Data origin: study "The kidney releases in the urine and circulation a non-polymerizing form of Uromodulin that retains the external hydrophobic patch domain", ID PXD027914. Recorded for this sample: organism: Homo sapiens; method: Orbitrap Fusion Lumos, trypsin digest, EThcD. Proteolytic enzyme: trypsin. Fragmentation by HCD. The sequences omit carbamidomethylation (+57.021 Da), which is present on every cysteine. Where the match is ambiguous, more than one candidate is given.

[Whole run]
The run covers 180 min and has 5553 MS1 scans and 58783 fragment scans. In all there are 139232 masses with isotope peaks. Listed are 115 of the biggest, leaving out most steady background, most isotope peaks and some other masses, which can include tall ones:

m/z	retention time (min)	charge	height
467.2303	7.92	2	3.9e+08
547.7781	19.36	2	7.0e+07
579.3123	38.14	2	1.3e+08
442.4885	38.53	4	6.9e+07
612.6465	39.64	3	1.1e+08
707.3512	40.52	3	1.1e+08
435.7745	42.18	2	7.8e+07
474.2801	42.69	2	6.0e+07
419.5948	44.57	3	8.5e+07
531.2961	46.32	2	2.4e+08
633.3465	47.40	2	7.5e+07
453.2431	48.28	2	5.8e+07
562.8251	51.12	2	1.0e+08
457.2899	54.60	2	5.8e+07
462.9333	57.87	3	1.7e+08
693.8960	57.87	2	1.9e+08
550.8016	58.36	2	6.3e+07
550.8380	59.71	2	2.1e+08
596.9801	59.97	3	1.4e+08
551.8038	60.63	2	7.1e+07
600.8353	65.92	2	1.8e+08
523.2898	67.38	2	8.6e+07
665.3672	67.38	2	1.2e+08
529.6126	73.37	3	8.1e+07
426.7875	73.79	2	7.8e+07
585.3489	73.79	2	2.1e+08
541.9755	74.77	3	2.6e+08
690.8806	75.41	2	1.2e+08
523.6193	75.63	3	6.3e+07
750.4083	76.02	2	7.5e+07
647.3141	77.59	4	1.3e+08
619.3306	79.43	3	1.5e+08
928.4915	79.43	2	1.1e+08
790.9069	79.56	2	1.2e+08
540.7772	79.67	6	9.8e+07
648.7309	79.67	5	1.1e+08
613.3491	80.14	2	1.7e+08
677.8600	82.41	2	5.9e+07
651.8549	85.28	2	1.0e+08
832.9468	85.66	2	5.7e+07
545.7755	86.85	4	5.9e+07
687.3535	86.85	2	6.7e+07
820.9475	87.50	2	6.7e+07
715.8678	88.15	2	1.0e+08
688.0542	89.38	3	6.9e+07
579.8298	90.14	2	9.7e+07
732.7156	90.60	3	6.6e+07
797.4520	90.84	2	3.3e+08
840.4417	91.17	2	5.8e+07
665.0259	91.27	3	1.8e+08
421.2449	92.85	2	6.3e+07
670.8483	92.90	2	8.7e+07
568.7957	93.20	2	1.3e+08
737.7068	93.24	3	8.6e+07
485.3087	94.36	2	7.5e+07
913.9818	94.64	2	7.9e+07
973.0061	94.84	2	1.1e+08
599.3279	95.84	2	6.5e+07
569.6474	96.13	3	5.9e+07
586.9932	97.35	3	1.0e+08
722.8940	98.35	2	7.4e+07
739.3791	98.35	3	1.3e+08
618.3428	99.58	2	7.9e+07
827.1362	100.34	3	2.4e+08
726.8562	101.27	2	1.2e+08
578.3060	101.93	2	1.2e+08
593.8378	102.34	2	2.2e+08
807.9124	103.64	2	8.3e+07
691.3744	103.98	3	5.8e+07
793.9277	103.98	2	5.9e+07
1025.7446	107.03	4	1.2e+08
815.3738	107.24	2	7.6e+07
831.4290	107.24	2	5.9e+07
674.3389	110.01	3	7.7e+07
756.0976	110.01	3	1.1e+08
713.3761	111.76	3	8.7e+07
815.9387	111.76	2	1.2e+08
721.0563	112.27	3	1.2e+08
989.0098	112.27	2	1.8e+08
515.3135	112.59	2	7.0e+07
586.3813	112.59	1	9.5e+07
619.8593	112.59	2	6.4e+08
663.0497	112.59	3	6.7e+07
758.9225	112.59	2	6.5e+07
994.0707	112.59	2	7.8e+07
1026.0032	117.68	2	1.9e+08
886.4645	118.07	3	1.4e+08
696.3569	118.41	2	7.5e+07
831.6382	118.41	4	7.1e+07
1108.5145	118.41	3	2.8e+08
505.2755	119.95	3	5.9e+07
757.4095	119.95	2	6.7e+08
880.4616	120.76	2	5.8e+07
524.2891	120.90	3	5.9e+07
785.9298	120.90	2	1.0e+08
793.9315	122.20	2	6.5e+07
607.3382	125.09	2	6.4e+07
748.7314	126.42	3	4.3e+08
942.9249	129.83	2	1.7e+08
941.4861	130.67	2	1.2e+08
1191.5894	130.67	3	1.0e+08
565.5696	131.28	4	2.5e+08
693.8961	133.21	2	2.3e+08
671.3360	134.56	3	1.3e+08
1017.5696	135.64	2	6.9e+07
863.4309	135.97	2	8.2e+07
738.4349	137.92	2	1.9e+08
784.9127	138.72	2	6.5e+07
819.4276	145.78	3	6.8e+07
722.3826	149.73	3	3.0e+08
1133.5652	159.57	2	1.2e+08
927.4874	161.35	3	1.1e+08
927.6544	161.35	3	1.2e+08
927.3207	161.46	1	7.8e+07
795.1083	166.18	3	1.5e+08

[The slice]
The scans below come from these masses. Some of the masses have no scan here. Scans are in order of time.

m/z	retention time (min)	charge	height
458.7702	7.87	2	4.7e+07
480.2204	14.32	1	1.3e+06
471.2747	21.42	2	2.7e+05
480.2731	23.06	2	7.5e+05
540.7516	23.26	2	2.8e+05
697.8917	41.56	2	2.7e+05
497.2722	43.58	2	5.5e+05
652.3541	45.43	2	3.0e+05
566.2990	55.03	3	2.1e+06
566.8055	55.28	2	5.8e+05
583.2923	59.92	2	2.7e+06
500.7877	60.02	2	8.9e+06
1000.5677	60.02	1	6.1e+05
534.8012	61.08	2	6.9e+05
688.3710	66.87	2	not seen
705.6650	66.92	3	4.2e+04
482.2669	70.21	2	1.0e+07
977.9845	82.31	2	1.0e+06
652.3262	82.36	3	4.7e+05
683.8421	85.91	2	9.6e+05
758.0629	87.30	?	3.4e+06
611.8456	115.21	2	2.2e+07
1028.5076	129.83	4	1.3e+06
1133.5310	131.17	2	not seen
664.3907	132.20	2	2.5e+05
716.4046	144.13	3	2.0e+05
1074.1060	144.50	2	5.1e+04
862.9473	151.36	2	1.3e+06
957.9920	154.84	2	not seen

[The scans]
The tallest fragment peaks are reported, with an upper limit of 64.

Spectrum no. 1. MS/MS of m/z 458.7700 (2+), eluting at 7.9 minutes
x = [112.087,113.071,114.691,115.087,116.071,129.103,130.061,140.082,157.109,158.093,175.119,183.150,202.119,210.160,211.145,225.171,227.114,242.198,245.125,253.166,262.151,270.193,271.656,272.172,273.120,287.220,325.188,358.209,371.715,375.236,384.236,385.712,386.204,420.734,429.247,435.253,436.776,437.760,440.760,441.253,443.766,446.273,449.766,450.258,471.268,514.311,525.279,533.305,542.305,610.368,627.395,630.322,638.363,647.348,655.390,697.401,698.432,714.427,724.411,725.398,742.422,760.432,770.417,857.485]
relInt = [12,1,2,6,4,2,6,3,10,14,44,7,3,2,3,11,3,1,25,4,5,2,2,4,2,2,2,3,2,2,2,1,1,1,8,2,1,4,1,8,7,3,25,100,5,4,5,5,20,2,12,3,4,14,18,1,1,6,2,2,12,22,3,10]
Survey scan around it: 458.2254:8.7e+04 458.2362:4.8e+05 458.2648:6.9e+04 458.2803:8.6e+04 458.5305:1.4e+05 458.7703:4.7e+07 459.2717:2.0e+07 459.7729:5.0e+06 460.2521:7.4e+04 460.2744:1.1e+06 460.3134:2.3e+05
Peak identities: y1+ (175.12); y2+ (262.15); y3+ (375.24); y4+ (446.27); y5+ (533.31); y6+ (647.35); y7+ (760.43); b2+ (270.19); b3+ (384.24); b4+ (471.27); b5+ (542.31); b5++ (271.66); b6+ (655.39); b7+ (742.42); b7++ (371.72); y1-H2O+ (157.11); y1-NH3+ (158.09); y2-NH3+ (245.13); y3-NH3+ (358.21); y4-NH3+ (429.25); y6-NH3+ (630.32); b2-NH3+ (253.17); b5-NH3+ (525.28); b6-NH3+ (638.36); b7-H2O+ (724.41); b7-NH3+ (725.40); a2+ (242.20); a5+ (514.31); a6+ (627.40); a7+ (714.43); parent-H2O++ (449.77); parent-NH3++ (450.26); int NSA (273.12); int LNSA (386.20); R-NH3 immonium (112.09)
Sequence: RLNSAISR
How sure: confident, 99%

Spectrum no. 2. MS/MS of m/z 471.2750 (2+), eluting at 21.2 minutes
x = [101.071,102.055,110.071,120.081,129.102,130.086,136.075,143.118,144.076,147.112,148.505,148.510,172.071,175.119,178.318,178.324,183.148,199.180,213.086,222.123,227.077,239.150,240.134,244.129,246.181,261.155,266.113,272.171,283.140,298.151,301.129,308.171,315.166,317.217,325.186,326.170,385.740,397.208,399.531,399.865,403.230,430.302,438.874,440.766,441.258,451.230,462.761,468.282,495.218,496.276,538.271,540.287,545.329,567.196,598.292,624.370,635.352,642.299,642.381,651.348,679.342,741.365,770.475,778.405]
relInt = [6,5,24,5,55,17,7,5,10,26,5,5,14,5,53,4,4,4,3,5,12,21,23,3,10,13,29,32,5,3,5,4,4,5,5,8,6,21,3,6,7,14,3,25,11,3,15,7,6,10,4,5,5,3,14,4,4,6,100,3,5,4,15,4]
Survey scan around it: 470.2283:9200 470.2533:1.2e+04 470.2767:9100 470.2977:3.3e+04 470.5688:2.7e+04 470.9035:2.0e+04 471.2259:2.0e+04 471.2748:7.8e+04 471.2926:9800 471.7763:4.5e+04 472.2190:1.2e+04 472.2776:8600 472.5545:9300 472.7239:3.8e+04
Peak identities: no assignments
Sequence: no reliable match

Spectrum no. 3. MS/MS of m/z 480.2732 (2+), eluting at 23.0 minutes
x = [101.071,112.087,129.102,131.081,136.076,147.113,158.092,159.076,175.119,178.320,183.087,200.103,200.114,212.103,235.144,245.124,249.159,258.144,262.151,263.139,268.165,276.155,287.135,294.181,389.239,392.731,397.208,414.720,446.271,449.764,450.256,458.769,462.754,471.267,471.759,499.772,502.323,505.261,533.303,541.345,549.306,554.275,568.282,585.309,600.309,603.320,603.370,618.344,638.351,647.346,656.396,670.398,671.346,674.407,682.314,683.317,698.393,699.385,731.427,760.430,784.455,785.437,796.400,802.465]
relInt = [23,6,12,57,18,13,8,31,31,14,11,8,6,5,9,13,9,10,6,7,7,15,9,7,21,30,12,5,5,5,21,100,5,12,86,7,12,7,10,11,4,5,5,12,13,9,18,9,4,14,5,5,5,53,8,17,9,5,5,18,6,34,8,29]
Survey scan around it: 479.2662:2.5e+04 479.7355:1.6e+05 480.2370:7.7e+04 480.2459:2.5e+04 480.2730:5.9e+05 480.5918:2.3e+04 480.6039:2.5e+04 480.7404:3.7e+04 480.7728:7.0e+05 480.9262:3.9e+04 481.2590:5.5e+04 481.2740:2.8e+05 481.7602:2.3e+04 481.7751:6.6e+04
Relative to scan 1, this peptide measures about 43.01 Da heavier. Recurring here: scan 1's y1+, y2+, y4+, y5+, y6+ and y7+. Moved by the same mass: scan 1's b5+ to 585.31, b6+ to 698.39.
Peak identities: y1+ (175.12); y2+ (262.15); y4+ (446.27); y5+ (533.30); y6+ (647.35); y7+ (760.43); b1+ (200.11); b5+ (585.31); b6+ (698.39); y1-NH3+ (158.09); y2-NH3+ (245.12); b5-NH3+ (568.28); a6+ (670.40); parent-H2O++ (471.27); parent-NH3++ (471.76); R-NH3 immonium (112.09)
Sequence: (+43.01)-RLNSAISR
How sure: fairly confident, 85%

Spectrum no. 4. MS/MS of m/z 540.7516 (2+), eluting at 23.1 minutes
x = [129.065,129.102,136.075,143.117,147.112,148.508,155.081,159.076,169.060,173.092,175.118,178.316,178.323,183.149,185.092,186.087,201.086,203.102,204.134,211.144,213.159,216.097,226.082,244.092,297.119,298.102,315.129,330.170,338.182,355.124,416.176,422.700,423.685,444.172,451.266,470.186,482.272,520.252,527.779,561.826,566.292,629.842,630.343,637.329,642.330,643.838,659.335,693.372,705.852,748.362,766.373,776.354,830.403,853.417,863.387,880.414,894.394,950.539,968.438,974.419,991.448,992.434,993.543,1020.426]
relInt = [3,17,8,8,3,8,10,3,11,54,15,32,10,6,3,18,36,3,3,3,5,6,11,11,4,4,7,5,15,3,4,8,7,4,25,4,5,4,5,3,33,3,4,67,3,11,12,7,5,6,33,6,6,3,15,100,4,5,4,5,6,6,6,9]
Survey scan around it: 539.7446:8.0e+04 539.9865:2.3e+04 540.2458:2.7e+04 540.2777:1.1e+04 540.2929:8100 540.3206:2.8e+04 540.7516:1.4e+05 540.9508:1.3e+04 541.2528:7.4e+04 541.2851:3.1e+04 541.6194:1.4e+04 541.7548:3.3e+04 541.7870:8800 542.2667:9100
Peak identities: y1+ (175.12); y2+ (338.18); y3+ (451.27); y4+ (566.29); y5+ (637.33); y6+ (766.37); y7+ (880.41); b2+ (201.09); b3+ (315.13); b4+ (444.17); y6-H2O+ (748.36); y7-NH3+ (863.39); y8-H2O+ (991.45); y8-NH3+ (992.43); b3-H2O+ (297.12); b3-NH3+ (298.10); a2+ (173.09); a4+ (416.18); int EN-CO (216.10); int EN-H2O (226.08); int EN (244.09); Y immonium (136.08)
Sequence: AENEADLYR
How sure: confident, 99%

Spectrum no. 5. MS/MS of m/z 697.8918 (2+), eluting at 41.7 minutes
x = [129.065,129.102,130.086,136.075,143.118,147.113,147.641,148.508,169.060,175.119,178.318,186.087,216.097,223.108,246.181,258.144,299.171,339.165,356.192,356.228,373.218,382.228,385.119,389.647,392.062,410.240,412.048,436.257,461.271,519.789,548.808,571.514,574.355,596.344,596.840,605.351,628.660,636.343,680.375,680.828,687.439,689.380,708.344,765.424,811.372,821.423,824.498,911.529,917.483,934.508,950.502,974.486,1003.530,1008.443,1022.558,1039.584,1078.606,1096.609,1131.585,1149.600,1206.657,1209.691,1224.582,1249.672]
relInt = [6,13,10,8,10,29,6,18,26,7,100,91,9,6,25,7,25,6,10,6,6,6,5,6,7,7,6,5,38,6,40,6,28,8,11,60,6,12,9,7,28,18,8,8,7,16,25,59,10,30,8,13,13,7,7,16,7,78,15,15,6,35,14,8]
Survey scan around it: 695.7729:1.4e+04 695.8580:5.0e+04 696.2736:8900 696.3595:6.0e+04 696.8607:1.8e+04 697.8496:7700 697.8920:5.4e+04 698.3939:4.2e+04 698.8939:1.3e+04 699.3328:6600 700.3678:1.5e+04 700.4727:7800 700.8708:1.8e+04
Peak identities: y1+ (147.11); y2+ (246.18); y4+ (461.27); y5+ (574.36); y6+ (687.44); y7+ (824.50); y8+ (911.53); y9+ (1039.58); y10+ (1096.61); y10++ (548.81); y11+ (1209.69); y11++ (605.35); b2+ (186.09); b3+ (299.17); b4+ (356.19); b7+ (708.34); b8+ (821.42); b9+ (934.51); b11+ (1149.60); y1-H2O+ (129.10); y1-NH3+ (130.09); y3-H2O+ (356.23); y9-NH3+ (1022.56); y10-H2O+ (1078.61); y11-H2O++ (596.34); y11-NH3++ (596.84); b2-NH3+ (169.06); b4-NH3+ (339.17); b9-NH3+ (917.48); b10-H2O+ (1003.53); b11-H2O+ (1131.59); parent-NH3++ (689.38); int QS (216.10)
Sequence: GQLGQSHLLSQVK
How sure: confident, 99%

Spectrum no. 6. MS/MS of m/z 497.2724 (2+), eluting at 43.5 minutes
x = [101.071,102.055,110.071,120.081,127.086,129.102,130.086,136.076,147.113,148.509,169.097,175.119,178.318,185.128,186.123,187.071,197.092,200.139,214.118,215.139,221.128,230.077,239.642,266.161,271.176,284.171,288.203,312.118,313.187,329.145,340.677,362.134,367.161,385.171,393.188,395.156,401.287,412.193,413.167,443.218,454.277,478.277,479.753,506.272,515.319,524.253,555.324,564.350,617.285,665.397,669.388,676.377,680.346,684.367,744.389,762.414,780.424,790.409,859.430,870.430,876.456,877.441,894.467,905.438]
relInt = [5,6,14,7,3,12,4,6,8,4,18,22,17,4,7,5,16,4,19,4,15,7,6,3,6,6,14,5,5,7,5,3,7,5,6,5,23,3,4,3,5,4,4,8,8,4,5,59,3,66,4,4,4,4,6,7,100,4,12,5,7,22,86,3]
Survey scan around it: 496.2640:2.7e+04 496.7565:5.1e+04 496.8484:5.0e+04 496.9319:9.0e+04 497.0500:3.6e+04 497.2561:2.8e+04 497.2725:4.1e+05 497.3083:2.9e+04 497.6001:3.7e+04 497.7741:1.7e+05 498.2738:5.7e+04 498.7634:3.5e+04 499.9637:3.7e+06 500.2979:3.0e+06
Peak identities: y1+ (175.12); y2+ (288.20); y3+ (401.29); y4+ (564.35); y5+ (665.40); y6+ (780.42); y7+ (894.47); b2+ (214.12); b3+ (329.15); y2-NH3+ (271.18); y6-H2O+ (762.41); y7-H2O+ (876.46); y7-NH3+ (877.44); b2-NH3+ (197.09); b3-NH3+ (312.12); b4-NH3+ (413.17); a2+ (186.12); int ND (230.08); Y immonium (136.08)
Sequence: VNDTYILR
How sure: confident, 99%

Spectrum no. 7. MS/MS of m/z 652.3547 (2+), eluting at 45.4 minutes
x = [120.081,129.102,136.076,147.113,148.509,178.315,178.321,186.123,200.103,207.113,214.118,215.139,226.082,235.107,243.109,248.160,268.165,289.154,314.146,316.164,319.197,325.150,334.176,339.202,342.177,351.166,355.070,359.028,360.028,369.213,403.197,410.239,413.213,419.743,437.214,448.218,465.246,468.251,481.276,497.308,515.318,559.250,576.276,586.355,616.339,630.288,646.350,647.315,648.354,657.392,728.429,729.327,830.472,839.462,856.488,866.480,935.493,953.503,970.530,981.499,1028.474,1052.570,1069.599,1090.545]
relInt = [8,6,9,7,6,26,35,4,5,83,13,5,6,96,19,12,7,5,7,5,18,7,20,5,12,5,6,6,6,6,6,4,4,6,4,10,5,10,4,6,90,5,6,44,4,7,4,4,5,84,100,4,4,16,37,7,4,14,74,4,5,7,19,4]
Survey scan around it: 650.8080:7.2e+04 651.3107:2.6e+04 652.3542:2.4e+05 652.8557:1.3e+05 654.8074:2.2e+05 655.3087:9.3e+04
Peak identities: y1+ (147.11); y2+ (248.16); y3+ (319.20); y5+ (515.32); y6+ (586.36); y7+ (657.39); y8+ (728.43); y9+ (856.49); y10+ (970.53); y11+ (1069.60); b2+ (235.11); b3+ (334.18); b4+ (448.22); b5+ (576.28); b6+ (647.32); y1-H2O+ (129.10); y5-H2O+ (497.31); y9-NH3+ (839.46); y9-H2O++ (419.74); y10-NH3+ (953.50); y11-NH3+ (1052.57); b3-H2O+ (316.16); b5-NH3+ (559.25); b6-NH3+ (630.29); a2+ (207.11); int VN-CO (186.12); int QA (200.10); int VN (214.12); int NQ (243.11); int APV (268.17); int NQA (314.15); int AAPV (339.20); int VNQ (342.18); int PVAT (369.21); int VNQA (413.21); F immonium (120.08)
Sequence: SFVNQAAAPVATK
How sure: confident, 99%

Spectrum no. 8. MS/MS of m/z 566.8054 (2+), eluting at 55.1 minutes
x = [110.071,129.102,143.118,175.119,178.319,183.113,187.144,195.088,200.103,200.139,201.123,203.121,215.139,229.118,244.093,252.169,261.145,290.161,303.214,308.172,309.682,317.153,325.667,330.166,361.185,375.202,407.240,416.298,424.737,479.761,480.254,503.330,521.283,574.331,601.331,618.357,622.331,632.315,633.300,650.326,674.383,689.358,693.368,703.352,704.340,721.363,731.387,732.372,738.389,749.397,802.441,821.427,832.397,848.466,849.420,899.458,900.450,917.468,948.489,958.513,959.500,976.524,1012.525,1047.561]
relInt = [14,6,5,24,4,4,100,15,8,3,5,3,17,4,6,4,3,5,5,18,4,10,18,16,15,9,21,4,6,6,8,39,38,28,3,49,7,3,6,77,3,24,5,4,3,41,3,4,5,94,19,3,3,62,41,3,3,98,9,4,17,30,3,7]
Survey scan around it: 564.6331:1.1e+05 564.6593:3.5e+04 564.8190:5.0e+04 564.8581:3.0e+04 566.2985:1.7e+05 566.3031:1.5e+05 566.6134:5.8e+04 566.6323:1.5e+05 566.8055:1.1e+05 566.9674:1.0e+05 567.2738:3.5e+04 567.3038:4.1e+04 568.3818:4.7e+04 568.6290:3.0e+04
Peak identities: y1+ (175.12); y5+ (574.33); y6+ (689.36); y7+ (802.44); y8+ (917.47); b2+ (215.14); b3+ (330.17); y8-H2O+ (899.46); y8-NH3+ (900.45); a2+ (187.14)
Sequence: TIDLDGQTIR picked at isotope +1
How sure: doubtful, 35%
Could also be: TIDLDGQTLR picked at isotope +1 (doubtful, 30%); TLDLDGQTIR picked at isotope +1 (doubtful, 30%)

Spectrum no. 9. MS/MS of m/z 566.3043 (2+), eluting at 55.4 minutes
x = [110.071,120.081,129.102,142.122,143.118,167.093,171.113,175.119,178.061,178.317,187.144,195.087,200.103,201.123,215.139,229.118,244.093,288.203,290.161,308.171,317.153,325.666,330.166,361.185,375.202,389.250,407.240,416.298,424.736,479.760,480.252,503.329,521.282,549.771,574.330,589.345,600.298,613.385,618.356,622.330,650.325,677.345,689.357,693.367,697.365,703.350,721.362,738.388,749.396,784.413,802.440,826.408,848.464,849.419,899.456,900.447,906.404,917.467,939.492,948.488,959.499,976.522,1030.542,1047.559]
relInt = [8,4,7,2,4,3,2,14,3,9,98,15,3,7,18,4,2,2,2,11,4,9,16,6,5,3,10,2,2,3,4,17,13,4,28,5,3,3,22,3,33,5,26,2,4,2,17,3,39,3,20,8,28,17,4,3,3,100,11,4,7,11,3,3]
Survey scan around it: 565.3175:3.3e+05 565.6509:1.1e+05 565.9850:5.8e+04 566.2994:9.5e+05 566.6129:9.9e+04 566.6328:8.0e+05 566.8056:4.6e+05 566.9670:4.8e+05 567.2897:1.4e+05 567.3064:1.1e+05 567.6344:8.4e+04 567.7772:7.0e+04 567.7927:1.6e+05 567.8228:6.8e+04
Peak identities: y1+ (175.12); y2+ (288.20); y3+ (389.25); y5+ (574.33); y6+ (689.36); y7+ (802.44); y8+ (917.47); y9+ (1030.54); b2+ (215.14); b3+ (330.17); y8-H2O+ (899.46); y8-NH3+ (900.45); a2+ (187.14); int ID-CO (201.12); int ID (229.12)
Sequence: TIDLDGQTIR
How sure: doubtful, 35%
Could also be: TIDLDGQTLR (doubtful, 30%); TLDLDGQTIR (doubtful, 30%)

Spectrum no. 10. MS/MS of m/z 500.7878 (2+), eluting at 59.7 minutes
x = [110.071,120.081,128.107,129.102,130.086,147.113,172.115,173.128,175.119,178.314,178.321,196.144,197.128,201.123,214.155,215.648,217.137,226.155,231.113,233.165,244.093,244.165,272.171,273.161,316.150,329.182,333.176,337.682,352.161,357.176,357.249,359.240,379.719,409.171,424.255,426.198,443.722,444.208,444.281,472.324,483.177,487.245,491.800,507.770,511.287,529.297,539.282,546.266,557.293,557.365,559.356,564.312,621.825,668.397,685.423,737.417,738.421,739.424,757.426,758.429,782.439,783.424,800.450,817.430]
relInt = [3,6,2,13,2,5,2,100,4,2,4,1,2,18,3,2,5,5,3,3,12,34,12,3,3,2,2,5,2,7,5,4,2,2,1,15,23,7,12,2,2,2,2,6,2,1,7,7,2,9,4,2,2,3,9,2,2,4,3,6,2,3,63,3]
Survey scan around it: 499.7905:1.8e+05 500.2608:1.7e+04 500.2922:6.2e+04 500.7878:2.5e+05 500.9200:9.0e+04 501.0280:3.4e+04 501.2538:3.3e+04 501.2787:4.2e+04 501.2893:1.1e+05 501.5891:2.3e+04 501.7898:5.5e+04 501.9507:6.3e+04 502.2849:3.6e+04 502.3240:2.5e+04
Peak identities: y1+ (147.11); y2+ (244.17); y3+ (357.25); y4+ (444.28); y5+ (557.37); y6+ (685.42); y7+ (800.45); b2+ (201.12); b3+ (316.15); b4+ (444.21); b5+ (557.29); y1-H2O+ (129.10); y1-NH3+ (130.09); y2-H2O+ (226.16); y6-NH3+ (668.40); y7-H2O+ (782.44); y7-NH3+ (783.42); b4-H2O+ (426.20); b5-H2O+ (539.28); a2+ (173.13); a5+ (529.30); int DQ (244.09); int QIS (329.18); int IDQ (357.18)
Sequence: SIDQISLPK
How sure: confident, 99%
Likely co-fragmented peptide: VDHSSPPRPPLSTASLIAR [z=4] - y1+ (175.12); b3+ (352.16); y3+ (359.24); y4+ (472.32); y5+ (559.36)

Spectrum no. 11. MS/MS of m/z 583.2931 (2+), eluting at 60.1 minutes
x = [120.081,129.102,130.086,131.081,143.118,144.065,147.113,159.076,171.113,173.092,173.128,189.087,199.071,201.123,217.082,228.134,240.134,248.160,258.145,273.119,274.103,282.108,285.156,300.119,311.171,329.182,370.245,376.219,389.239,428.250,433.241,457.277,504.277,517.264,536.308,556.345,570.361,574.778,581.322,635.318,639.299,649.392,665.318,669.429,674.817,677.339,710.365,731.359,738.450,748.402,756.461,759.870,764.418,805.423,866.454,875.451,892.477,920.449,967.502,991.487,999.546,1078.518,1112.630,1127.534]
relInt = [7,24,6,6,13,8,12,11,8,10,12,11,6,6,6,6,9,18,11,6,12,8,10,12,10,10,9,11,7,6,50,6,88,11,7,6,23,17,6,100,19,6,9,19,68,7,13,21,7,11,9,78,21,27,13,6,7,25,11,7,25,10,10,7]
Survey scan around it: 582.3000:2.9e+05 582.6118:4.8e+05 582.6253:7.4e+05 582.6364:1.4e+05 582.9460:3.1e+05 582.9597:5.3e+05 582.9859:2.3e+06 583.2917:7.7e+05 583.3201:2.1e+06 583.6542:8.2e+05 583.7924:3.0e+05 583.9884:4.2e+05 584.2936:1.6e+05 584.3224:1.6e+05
Peak identities: y1+ (147.11); y3+ (389.24); y4+ (536.31); y5+ (649.39); y6+ (764.42); y7+ (892.48); b3+ (274.10); y1-H2O+ (129.10); y1-NH3+ (130.09); y2-H2O+ (258.15); y7-NH3+ (875.45); parent-NH3++ (574.78); F immonium (120.08)
Sequence: GDTQDLFLEK
How sure: fairly confident, 90%
Likely co-fragmented peptide: IKGVTAVSADGLMAGGATK [z=3] - y2+ (248.16); y4+ (376.22); y5+ (433.24); y6+ (504.28); b6+ (570.36); y7+ (635.32); b7+ (669.43); y8+ (748.40); b8+ (756.46); y9+ (805.42); y10+ (920.45); y11+ (991.49); b11+ (999.55); y12+ (1078.52); b12+ (1112.63)

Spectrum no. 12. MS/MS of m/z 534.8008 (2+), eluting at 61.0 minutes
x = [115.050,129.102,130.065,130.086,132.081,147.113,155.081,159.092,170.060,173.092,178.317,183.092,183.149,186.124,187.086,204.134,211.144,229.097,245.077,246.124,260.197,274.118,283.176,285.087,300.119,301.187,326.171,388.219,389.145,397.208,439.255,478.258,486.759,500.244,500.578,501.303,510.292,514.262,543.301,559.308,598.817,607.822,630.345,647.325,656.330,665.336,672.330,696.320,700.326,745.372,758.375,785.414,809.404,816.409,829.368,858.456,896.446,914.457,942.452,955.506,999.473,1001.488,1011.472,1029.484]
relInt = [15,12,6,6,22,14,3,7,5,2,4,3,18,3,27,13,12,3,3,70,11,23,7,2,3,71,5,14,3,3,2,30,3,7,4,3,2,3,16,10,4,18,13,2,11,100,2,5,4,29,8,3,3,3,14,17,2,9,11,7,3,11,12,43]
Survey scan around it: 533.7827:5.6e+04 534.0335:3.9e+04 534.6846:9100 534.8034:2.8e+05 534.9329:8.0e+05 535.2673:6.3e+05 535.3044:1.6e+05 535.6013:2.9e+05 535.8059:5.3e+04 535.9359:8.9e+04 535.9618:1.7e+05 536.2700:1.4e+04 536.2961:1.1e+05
Peak identities: y1+ (147.11); y2+ (260.20); y5+ (559.31); y6+ (630.35); y7+ (745.37); y8+ (858.46); y9+ (955.51); y9++ (478.26); b2+ (211.14); b4+ (439.26); b5+ (510.29); b8+ (809.40); y1-H2O+ (129.10); y1-NH3+ (130.09); a2+ (183.15); int PSD (300.12); int PID (326.17); int PIDA (397.21)
Sequence: LPIDAPSDLK
How sure: fairly confident, 90%
Could also be: LPIDAPSDIK (doubtful, 10%)

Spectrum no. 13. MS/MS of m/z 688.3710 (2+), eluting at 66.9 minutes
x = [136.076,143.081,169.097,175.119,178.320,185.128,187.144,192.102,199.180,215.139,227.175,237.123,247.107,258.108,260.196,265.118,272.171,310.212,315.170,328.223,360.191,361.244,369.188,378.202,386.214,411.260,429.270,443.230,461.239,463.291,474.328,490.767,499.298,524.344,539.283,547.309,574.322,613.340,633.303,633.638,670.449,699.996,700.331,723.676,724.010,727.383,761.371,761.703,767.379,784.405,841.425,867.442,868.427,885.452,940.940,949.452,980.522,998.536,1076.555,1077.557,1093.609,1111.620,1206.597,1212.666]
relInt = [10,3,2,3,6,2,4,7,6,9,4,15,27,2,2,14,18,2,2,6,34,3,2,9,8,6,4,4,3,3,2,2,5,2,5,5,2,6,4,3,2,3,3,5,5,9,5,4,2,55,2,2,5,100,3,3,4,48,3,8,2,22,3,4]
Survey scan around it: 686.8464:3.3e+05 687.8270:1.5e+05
Peak identities: y1+ (175.12); y2+ (272.17); y3+ (386.21); y4+ (499.30); y5+ (613.34); y6+ (727.38); y7+ (784.41); y8+ (885.45); y8++ (443.23); y9+ (998.54); y10+ (1111.62); y11+ (1212.67); b2+ (265.12); b3+ (378.20); y3-NH3+ (369.19); y7-NH3+ (767.38); y8-H2O+ (867.44); y8-NH3+ (868.43); y9-H2O+ (980.52); y9-H2O++ (490.77); y10-H2O+ (1093.61); y10-H2O++ (547.31); b2-H2O+ (247.11); b3-H2O+ (360.19); b5-H2O+ (574.32); a2+ (237.12); int TL-CO (187.14); int LL-CO (199.18); int TL (215.14); int LL (227.18); int TLL-H2O (310.21); int TLL (328.22); int TLLT (429.27); Y immonium (136.08)
Sequence: YTLLTGNNLNPR
How sure: confident, 99%

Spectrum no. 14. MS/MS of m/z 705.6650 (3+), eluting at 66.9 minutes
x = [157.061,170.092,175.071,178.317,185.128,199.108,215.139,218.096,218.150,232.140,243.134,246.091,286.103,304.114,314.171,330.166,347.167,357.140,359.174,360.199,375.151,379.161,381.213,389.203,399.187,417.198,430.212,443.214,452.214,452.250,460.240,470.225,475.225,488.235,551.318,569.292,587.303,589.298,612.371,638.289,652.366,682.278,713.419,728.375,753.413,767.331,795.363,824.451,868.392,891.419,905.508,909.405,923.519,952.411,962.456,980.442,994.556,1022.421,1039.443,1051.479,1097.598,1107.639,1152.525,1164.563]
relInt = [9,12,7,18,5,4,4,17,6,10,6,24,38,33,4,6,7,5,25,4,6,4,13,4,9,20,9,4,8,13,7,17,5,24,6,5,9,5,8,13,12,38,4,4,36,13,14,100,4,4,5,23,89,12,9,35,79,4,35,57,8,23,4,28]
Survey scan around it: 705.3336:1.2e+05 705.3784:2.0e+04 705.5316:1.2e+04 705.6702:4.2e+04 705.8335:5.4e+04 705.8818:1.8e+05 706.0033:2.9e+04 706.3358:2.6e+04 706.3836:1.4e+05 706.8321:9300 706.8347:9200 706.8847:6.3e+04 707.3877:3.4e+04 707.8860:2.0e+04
Peak identities: y3+ (360.20); y4+ (475.23); y5+ (638.29); y6+ (767.33); y8+ (952.41); y9+ (1039.44); y10+ (1152.53); b3+ (379.16); b8+ (891.42); b9+ (962.46); y9-NH3+ (1022.42)
Sequence: YSQLVEGNAISGQEYDNAR picked at isotope +1
How sure: fairly confident, 90%

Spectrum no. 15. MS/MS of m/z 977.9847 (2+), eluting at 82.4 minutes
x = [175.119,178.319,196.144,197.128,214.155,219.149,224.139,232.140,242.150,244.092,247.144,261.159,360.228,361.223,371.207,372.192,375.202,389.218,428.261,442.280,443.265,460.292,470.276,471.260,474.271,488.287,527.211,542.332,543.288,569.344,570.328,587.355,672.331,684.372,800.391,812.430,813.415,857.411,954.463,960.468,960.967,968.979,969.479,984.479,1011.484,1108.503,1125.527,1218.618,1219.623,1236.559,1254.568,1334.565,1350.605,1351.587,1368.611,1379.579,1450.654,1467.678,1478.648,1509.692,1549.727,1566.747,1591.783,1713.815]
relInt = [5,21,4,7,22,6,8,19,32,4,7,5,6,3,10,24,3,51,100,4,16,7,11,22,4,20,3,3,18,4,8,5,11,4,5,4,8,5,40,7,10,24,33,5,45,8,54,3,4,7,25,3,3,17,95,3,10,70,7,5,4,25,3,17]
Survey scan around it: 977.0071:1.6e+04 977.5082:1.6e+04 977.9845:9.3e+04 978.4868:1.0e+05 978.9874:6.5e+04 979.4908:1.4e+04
Peak identities: y1+ (175.12); y2+ (232.14); y4+ (428.26); y5+ (543.29); y6+ (672.33); y7+ (800.39); y8+ (857.41); y9+ (954.46); y10+ (1011.48); y11+ (1125.53); y12+ (1254.57); y13+ (1368.61); y14+ (1467.68); y15+ (1566.75); y16+ (1713.82); b2+ (242.15); b3+ (389.22); b4+ (488.29); b5+ (587.36); y11-NH3+ (1108.50); y12-H2O+ (1236.56); y13-H2O+ (1350.61); y13-NH3+ (1351.59); y14-NH3+ (1450.65); y15-NH3+ (1549.73); b2-H2O+ (224.14); b3-H2O+ (371.21); b3-NH3+ (372.19); b4-H2O+ (470.28); b4-NH3+ (471.26); b5-H2O+ (569.34); b5-NH3+ (570.33); b6-NH3+ (684.37); b7-H2O+ (812.43); b7-NH3+ (813.42); b9-NH3+ (984.48); b14-H2O+ (1509.69); a2+ (214.16); a3+ (361.22); a4+ (460.29); parent-H2O++ (968.98); parent-NH3++ (969.48); int PV (197.13); int FV-CO (219.15); int NE (244.09); int FV (247.14); int LF (261.16); int LFV (360.23); int PGQED (527.21)
Sequence: QLFVVNENGPGQEDPVGR
How sure: confident, 99%

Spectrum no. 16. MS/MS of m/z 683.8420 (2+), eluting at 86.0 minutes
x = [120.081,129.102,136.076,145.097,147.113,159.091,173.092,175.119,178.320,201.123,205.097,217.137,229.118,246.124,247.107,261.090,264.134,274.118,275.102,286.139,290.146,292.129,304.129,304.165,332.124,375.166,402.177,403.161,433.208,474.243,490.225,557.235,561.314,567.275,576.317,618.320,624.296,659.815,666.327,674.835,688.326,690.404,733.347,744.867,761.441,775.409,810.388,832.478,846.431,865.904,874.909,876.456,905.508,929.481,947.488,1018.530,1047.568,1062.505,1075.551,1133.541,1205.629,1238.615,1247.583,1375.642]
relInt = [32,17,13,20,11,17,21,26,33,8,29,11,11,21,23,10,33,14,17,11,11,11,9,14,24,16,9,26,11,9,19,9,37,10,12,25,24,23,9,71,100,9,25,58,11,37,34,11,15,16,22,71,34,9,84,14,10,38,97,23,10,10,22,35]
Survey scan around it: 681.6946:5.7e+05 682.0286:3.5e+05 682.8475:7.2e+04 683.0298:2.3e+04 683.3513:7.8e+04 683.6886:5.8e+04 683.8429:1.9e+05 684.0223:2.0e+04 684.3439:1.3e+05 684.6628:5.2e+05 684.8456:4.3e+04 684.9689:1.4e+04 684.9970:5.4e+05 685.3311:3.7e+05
Peak identities: y1+ (175.12); y4+ (561.31); y6+ (775.41); y7+ (876.46); y8+ (947.49); y9+ (1018.53); y10+ (1075.55); y11+ (1238.62); b2+ (292.13); y8-H2O+ (929.48); b2-H2O+ (274.12); b2-NH3+ (275.10); b3-NH3+ (332.12); b4-H2O+ (402.18); b4-NH3+ (403.16); a2+ (264.13); parent-H2O++ (674.84); int AT-CO (145.10); int AT (173.09); int TV (201.12); Y immonium (136.08); W immonium (159.09)
Sequence: QYGAATVDSWLR
How sure: confident, 99%

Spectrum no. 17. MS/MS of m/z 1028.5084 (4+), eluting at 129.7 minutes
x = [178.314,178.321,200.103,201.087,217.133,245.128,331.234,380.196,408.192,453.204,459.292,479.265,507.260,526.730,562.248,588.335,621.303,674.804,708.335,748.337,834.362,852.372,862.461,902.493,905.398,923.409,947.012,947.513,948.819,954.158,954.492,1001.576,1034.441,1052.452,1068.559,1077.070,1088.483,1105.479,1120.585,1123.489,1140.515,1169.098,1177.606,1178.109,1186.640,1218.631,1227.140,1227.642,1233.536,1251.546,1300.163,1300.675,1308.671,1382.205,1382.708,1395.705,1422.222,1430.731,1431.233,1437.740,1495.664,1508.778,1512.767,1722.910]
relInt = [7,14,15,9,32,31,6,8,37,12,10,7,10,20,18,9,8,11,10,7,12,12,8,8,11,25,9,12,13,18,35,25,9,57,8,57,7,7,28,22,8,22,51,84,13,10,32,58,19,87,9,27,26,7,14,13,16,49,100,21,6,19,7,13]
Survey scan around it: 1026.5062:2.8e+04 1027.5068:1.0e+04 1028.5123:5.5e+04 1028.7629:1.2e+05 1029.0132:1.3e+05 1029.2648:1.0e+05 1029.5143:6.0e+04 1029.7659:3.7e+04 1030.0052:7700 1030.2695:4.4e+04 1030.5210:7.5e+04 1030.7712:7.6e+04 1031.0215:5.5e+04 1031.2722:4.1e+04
Peak identities: y3+ (331.23); y4+ (459.29); y5+ (588.34); y8+ (902.49); y11+ (1186.64); y12+ (1300.68); y13+ (1437.74); y14+ (1508.78); y16+ (1722.91); y18++ (947.01); y20++ (1077.07); y21++ (1120.59); y22++ (1177.61); y23++ (1227.14); y24++ (1308.67); y25++ (1382.21); y26++ (1430.73); y26+++ (954.16); b9+ (852.37); b10+ (923.41); b11+ (1052.45); b12+ (1123.49); b13+ (1251.55); b15+ (1495.66); y20-NH3++ (1068.56); y22-NH3++ (1169.10); y23-NH3++ (1218.63); y24-NH3++ (1300.16); y26-NH3++ (1422.22); b9-H2O+ (834.36); b10-H2O+ (905.40); b11-H2O+ (1034.44); b12-H2O+ (1105.48); b13-H2O+ (1233.54); int AQ (200.10); int AE (201.09); int PF-CO (217.13); int PF (245.13); int PFY (408.19); int PFYV (507.26); int PFYVN (621.30); int PFYVNS (708.34); y18++ 13C (947.51); y26+++ 13C (954.49); y22++ 13C (1178.11); y23++ 13C (1227.64); y25++ 13C (1382.71); y26++ 13C (1431.23)
Sequence: YPTAGSSTSAEAQPFYVNSPYGITLAHNGNLTNVEQLAK
How sure: leaning, 75%
Could also be: PYTAGSSTSAEAQPFYVNSPYGITLAHNGNLTNVEQLAK (doubtful, 25%)

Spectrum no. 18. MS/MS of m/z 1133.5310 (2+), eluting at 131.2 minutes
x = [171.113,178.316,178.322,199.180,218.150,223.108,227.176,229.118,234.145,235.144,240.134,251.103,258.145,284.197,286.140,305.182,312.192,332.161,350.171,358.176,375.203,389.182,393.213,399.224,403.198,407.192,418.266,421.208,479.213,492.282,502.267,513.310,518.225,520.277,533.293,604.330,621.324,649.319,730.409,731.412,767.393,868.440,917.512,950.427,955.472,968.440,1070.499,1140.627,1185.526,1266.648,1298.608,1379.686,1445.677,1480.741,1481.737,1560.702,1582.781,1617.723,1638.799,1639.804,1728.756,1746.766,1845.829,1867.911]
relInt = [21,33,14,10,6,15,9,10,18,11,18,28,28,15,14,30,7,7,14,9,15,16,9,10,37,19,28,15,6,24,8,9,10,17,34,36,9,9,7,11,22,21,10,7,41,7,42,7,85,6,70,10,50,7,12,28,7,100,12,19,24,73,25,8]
Peak identities: y2+ (234.15); y3+ (305.18); y4+ (418.27); y5+ (533.29); y6+ (604.33); y7+ (767.39); y8+ (868.44); y9+ (955.47); y10+ (1070.50); y11+ (1185.53); y12+ (1298.61); y13+ (1445.68); y14+ (1560.70); y15+ (1617.72); y16+ (1746.77); y17+ (1845.83); b2+ (171.11); b3+ (258.15); b4+ (421.21); b5+ (520.28); b6+ (649.32); b9+ (968.44); y16-H2O+ (1728.76); b3-H2O+ (240.13); b4-H2O+ (403.20); b5-H2O+ (502.27); b9-H2O+ (950.43); a4+ (393.21); a5+ (492.28); a6+ (621.32); int SY-CO (223.11); int VE (229.12); int SY (251.10); int VEG (286.14); int SYV-H2O (332.16); int SYV (350.17); int SYVE (479.21)
Sequence: GISYVEGDFLDDSTYADIASK
How sure: fairly confident, 90%

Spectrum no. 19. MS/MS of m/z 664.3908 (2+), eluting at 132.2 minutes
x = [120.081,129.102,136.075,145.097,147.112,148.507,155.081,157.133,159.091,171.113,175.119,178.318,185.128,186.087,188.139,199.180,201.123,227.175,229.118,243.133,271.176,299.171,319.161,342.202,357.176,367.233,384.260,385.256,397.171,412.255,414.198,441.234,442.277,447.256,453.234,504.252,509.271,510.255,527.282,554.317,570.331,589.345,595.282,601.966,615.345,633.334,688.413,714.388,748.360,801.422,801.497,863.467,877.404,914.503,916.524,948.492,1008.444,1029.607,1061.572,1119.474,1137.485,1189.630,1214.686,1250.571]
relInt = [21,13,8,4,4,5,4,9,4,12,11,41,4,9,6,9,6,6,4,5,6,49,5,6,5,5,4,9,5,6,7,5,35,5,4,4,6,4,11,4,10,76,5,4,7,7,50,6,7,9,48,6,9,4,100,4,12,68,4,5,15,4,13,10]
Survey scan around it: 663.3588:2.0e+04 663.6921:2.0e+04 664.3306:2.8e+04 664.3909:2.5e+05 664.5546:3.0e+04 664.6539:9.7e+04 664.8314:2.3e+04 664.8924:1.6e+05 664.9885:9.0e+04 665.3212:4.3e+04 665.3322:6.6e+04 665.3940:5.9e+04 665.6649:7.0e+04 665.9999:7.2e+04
Peak identities: y1+ (175.12); y3+ (385.26); y4+ (442.28); y5+ (589.35); y6+ (688.41); y7+ (801.50); y8+ (916.52); y9+ (1029.61); y11+ (1214.69); b2+ (171.11); b3+ (299.17); b4+ (412.26); b5+ (527.28); y10-H2O++ (570.33); b5-H2O+ (509.27); b5-NH3+ (510.26); a3+ (271.18); a4+ (384.26); int GP (155.08); int GQ (186.09); int LD-CO (201.12); int LD (229.12); int LDL (342.20); int QLD (357.18); int GQLD (414.20); F immonium (120.08)
Sequence: LGQLDLVFGPLR
How sure: confident, 99%

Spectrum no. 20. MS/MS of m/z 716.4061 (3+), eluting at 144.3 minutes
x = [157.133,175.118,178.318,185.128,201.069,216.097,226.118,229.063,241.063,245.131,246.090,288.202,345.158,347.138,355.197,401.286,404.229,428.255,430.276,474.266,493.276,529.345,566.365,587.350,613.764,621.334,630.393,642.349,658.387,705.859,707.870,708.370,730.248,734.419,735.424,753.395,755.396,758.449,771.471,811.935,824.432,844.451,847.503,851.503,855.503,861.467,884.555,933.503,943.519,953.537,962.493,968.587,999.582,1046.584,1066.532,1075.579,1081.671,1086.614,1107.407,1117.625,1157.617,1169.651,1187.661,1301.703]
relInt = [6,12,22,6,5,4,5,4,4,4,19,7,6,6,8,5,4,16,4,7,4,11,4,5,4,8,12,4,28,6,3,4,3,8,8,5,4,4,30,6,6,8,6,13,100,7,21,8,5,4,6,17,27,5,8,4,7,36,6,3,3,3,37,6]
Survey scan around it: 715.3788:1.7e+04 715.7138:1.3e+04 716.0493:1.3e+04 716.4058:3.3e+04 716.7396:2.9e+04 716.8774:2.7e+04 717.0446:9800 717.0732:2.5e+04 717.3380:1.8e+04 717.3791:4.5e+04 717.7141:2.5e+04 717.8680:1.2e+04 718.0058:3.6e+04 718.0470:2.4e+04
Peak identities: y1+ (175.12); y2+ (288.20); y4+ (430.28); y6+ (630.39); y7+ (758.45); y8+ (855.50); y8++ (428.26); y9+ (968.59); y10+ (1081.67); y16++ (851.50); b2+ (185.13); b3+ (345.16); b7+ (753.40); b8+ (824.43); b10+ (1066.53); a2+ (157.13); int PPLAN (493.28); int PPLANQ (621.33)
Sequence: ALCTPPLANQLLPQSIAALR
How sure: confident, 99%
Likely co-fragmented peptide: MNTSDLLEQLLR [z=2] - b2+ (246.09); b3+ (347.14); y3+ (401.29); y4+ (529.35); y5+ (658.39); y6+ (771.47); y7+ (884.56); y8+ (999.58); y9+ (1086.61); y10+ (1187.66); y11+ (1301.70)

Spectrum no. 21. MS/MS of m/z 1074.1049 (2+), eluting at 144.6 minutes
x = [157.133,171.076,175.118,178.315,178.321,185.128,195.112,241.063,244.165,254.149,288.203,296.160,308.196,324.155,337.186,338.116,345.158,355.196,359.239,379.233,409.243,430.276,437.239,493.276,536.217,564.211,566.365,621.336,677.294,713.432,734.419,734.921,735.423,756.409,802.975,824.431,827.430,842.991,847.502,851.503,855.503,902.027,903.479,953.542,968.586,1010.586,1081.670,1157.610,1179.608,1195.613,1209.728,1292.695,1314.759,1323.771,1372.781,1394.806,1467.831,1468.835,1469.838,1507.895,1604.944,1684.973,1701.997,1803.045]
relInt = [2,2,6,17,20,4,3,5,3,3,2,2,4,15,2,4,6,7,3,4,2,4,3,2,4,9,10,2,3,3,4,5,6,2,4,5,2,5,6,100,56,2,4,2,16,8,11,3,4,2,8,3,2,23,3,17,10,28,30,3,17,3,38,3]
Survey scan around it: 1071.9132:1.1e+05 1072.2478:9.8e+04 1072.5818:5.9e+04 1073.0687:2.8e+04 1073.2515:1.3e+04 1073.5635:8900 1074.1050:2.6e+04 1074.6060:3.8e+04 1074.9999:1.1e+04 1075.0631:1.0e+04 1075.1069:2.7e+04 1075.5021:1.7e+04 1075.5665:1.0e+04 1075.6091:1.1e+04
The same neutral mass as scan 20, at another charge and at about the same time. The peaks in common include that scan's b8+, y1+, y2+, y4+, y8+, y9+, y10+ and y16++.
Peak identities: y1+ (175.12); y2+ (288.20); y3+ (359.24); y4+ (430.28); y8+ (855.50); y9+ (968.59); y10+ (1081.67); y11+ (1209.73); y12+ (1323.77); y13+ (1394.81); y14+ (1507.90); y15+ (1604.94); y15++ (802.98); y16+ (1702.00); y16++ (851.50); y17+ (1803.05); y17++ (902.03); b2+ (185.13); b3+ (345.16); b8+ (824.43); b11+ (1179.61); b12+ (1292.70); y16-NH3+ (1684.97); y16-NH3++ (842.99); a2+ (157.13); int PP (195.11); int TPP (296.16); int PPL (308.20); int PPLA (379.23); int TPPL (409.24); int PPLAN (493.28); int PPLANQ (621.34)
Sequence: ALCTPPLANQLLPQSIAALR
How sure: confident, 99%

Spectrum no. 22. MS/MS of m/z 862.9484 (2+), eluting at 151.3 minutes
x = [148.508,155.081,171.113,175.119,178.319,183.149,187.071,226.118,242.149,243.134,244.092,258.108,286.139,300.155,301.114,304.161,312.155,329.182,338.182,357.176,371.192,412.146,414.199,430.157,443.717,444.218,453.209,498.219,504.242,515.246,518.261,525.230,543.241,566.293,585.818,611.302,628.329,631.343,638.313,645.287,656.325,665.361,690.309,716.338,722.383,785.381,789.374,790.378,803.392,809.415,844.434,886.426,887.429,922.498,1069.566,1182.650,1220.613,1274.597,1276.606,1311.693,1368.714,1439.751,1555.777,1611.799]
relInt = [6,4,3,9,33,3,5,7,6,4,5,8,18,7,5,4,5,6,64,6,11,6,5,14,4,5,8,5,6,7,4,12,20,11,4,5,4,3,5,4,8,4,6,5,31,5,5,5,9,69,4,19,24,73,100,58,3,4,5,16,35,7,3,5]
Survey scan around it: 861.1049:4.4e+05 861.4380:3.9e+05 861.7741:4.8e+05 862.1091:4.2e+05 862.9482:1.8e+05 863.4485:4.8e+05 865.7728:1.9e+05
Peak identities: y1+ (175.12); y2+ (338.18); y3+ (453.21); y4+ (566.29); y5+ (665.36); y6+ (722.38); y7+ (809.42); y8+ (922.50); y9+ (1069.57); y10+ (1182.65); y11+ (1311.69); y12+ (1368.71); y13+ (1439.75); y15+ (1611.80); b2+ (171.11); b3+ (286.14); b4+ (357.18); b5+ (414.20); b6+ (543.24); b7+ (656.33); b8+ (803.39); b6-H2O+ (525.23); b7-H2O+ (638.31); b8-H2O+ (785.38); a4+ (329.18); a6+ (515.25); a7+ (628.33); int DA (187.07); int EL (243.13); int GDA (244.09); int AGE (258.11); int GEL (300.16); int GDAG (301.11); int AGEL (371.19)
Sequence: IGDAGELFLSGVLDYR
How sure: tentative, 50%
Could also be: LGDAGELFLSGVLDYR (doubtful, 25%); LGDAGELFISGVLDYR (doubtful, 25%)

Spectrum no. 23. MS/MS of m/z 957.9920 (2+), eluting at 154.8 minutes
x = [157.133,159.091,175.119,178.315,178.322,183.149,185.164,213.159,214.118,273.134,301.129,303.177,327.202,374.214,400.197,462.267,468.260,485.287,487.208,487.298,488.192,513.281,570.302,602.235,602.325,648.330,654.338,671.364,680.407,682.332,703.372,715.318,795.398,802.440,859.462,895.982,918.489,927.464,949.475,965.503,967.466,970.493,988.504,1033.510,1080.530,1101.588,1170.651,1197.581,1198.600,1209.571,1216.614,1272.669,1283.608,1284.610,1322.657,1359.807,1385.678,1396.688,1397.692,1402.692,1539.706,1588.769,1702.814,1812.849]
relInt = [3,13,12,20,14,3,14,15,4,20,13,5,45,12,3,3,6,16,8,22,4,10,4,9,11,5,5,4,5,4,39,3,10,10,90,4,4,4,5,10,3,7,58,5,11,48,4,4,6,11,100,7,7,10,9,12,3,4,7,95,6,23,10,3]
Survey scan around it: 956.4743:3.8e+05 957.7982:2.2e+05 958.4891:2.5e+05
Peak identities: y1+ (175.12); y2+ (303.18); y3+ (374.21); y4+ (487.30); y5+ (602.33); y6+ (703.37); y7+ (802.44); y8+ (859.46); y9+ (988.50); y10+ (1101.59); y11+ (1216.61); y12+ (1402.69); y13+ (1588.77); y14+ (1702.81); b2+ (213.16); b3+ (327.20); b4+ (513.28); b7+ (927.46); y9-H2O+ (970.49); y11-H2O+ (1198.60); y12-NH3+ (1385.68); b5-NH3+ (682.33); a2+ (185.16); a4+ (485.29); parent-NH3++ (949.48); int VN (214.12); int NW-CO (273.13); int NW (301.13); int VNW (400.20); int NWW (487.21); int WWD (488.19); int NWWD (602.24); W immonium (159.09)
Sequence: LVNWWDLEGVTDLAQR
How sure: confident, 99%

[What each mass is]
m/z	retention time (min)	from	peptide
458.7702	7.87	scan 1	RLNSAISR
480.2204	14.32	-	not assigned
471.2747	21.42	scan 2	not assigned
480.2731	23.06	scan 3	(+43.01)-RLNSAISR
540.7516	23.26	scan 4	AENEADLYR
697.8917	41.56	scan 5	GQLGQSHLLSQVK
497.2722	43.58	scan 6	VNDTYILR
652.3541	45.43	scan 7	SFVNQAAAPVATK
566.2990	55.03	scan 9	TIDLDGQTIR (I or L uncertain)
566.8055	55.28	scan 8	TIDLDGQTIR picked at isotope +1 (I or L uncertain)
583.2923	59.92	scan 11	GDTQDLFLEK
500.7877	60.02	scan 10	SIDQISLPK
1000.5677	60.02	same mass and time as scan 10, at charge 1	SIDQISLPK
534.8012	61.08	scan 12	LPIDAPSDLK
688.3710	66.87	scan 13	YTLLTGNNLNPR
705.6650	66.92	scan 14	YSQLVEGNAISGQEYDNAR picked at isotope +1
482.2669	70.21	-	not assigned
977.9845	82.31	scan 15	QLFVVNENGPGQEDPVGR
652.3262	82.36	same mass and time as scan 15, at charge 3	QLFVVNENGPGQEDPVGR
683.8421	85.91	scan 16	QYGAATVDSWLR
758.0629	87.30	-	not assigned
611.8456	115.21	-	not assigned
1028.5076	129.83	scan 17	YPTAGSSTSAEAQPFYVNSPYGITLAHNGNLTNVEQLAK (uncertain)
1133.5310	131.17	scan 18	GISYVEGDFLDDSTYADIASK
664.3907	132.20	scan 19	LGQLDLVFGPLR
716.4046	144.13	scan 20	ALCTPPLANQLLPQSIAALR
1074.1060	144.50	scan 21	ALCTPPLANQLLPQSIAALR
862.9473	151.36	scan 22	IGDAGELFLSGVLDYR (I or L uncertain)
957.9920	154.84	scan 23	LVNWWDLEGVTDLAQR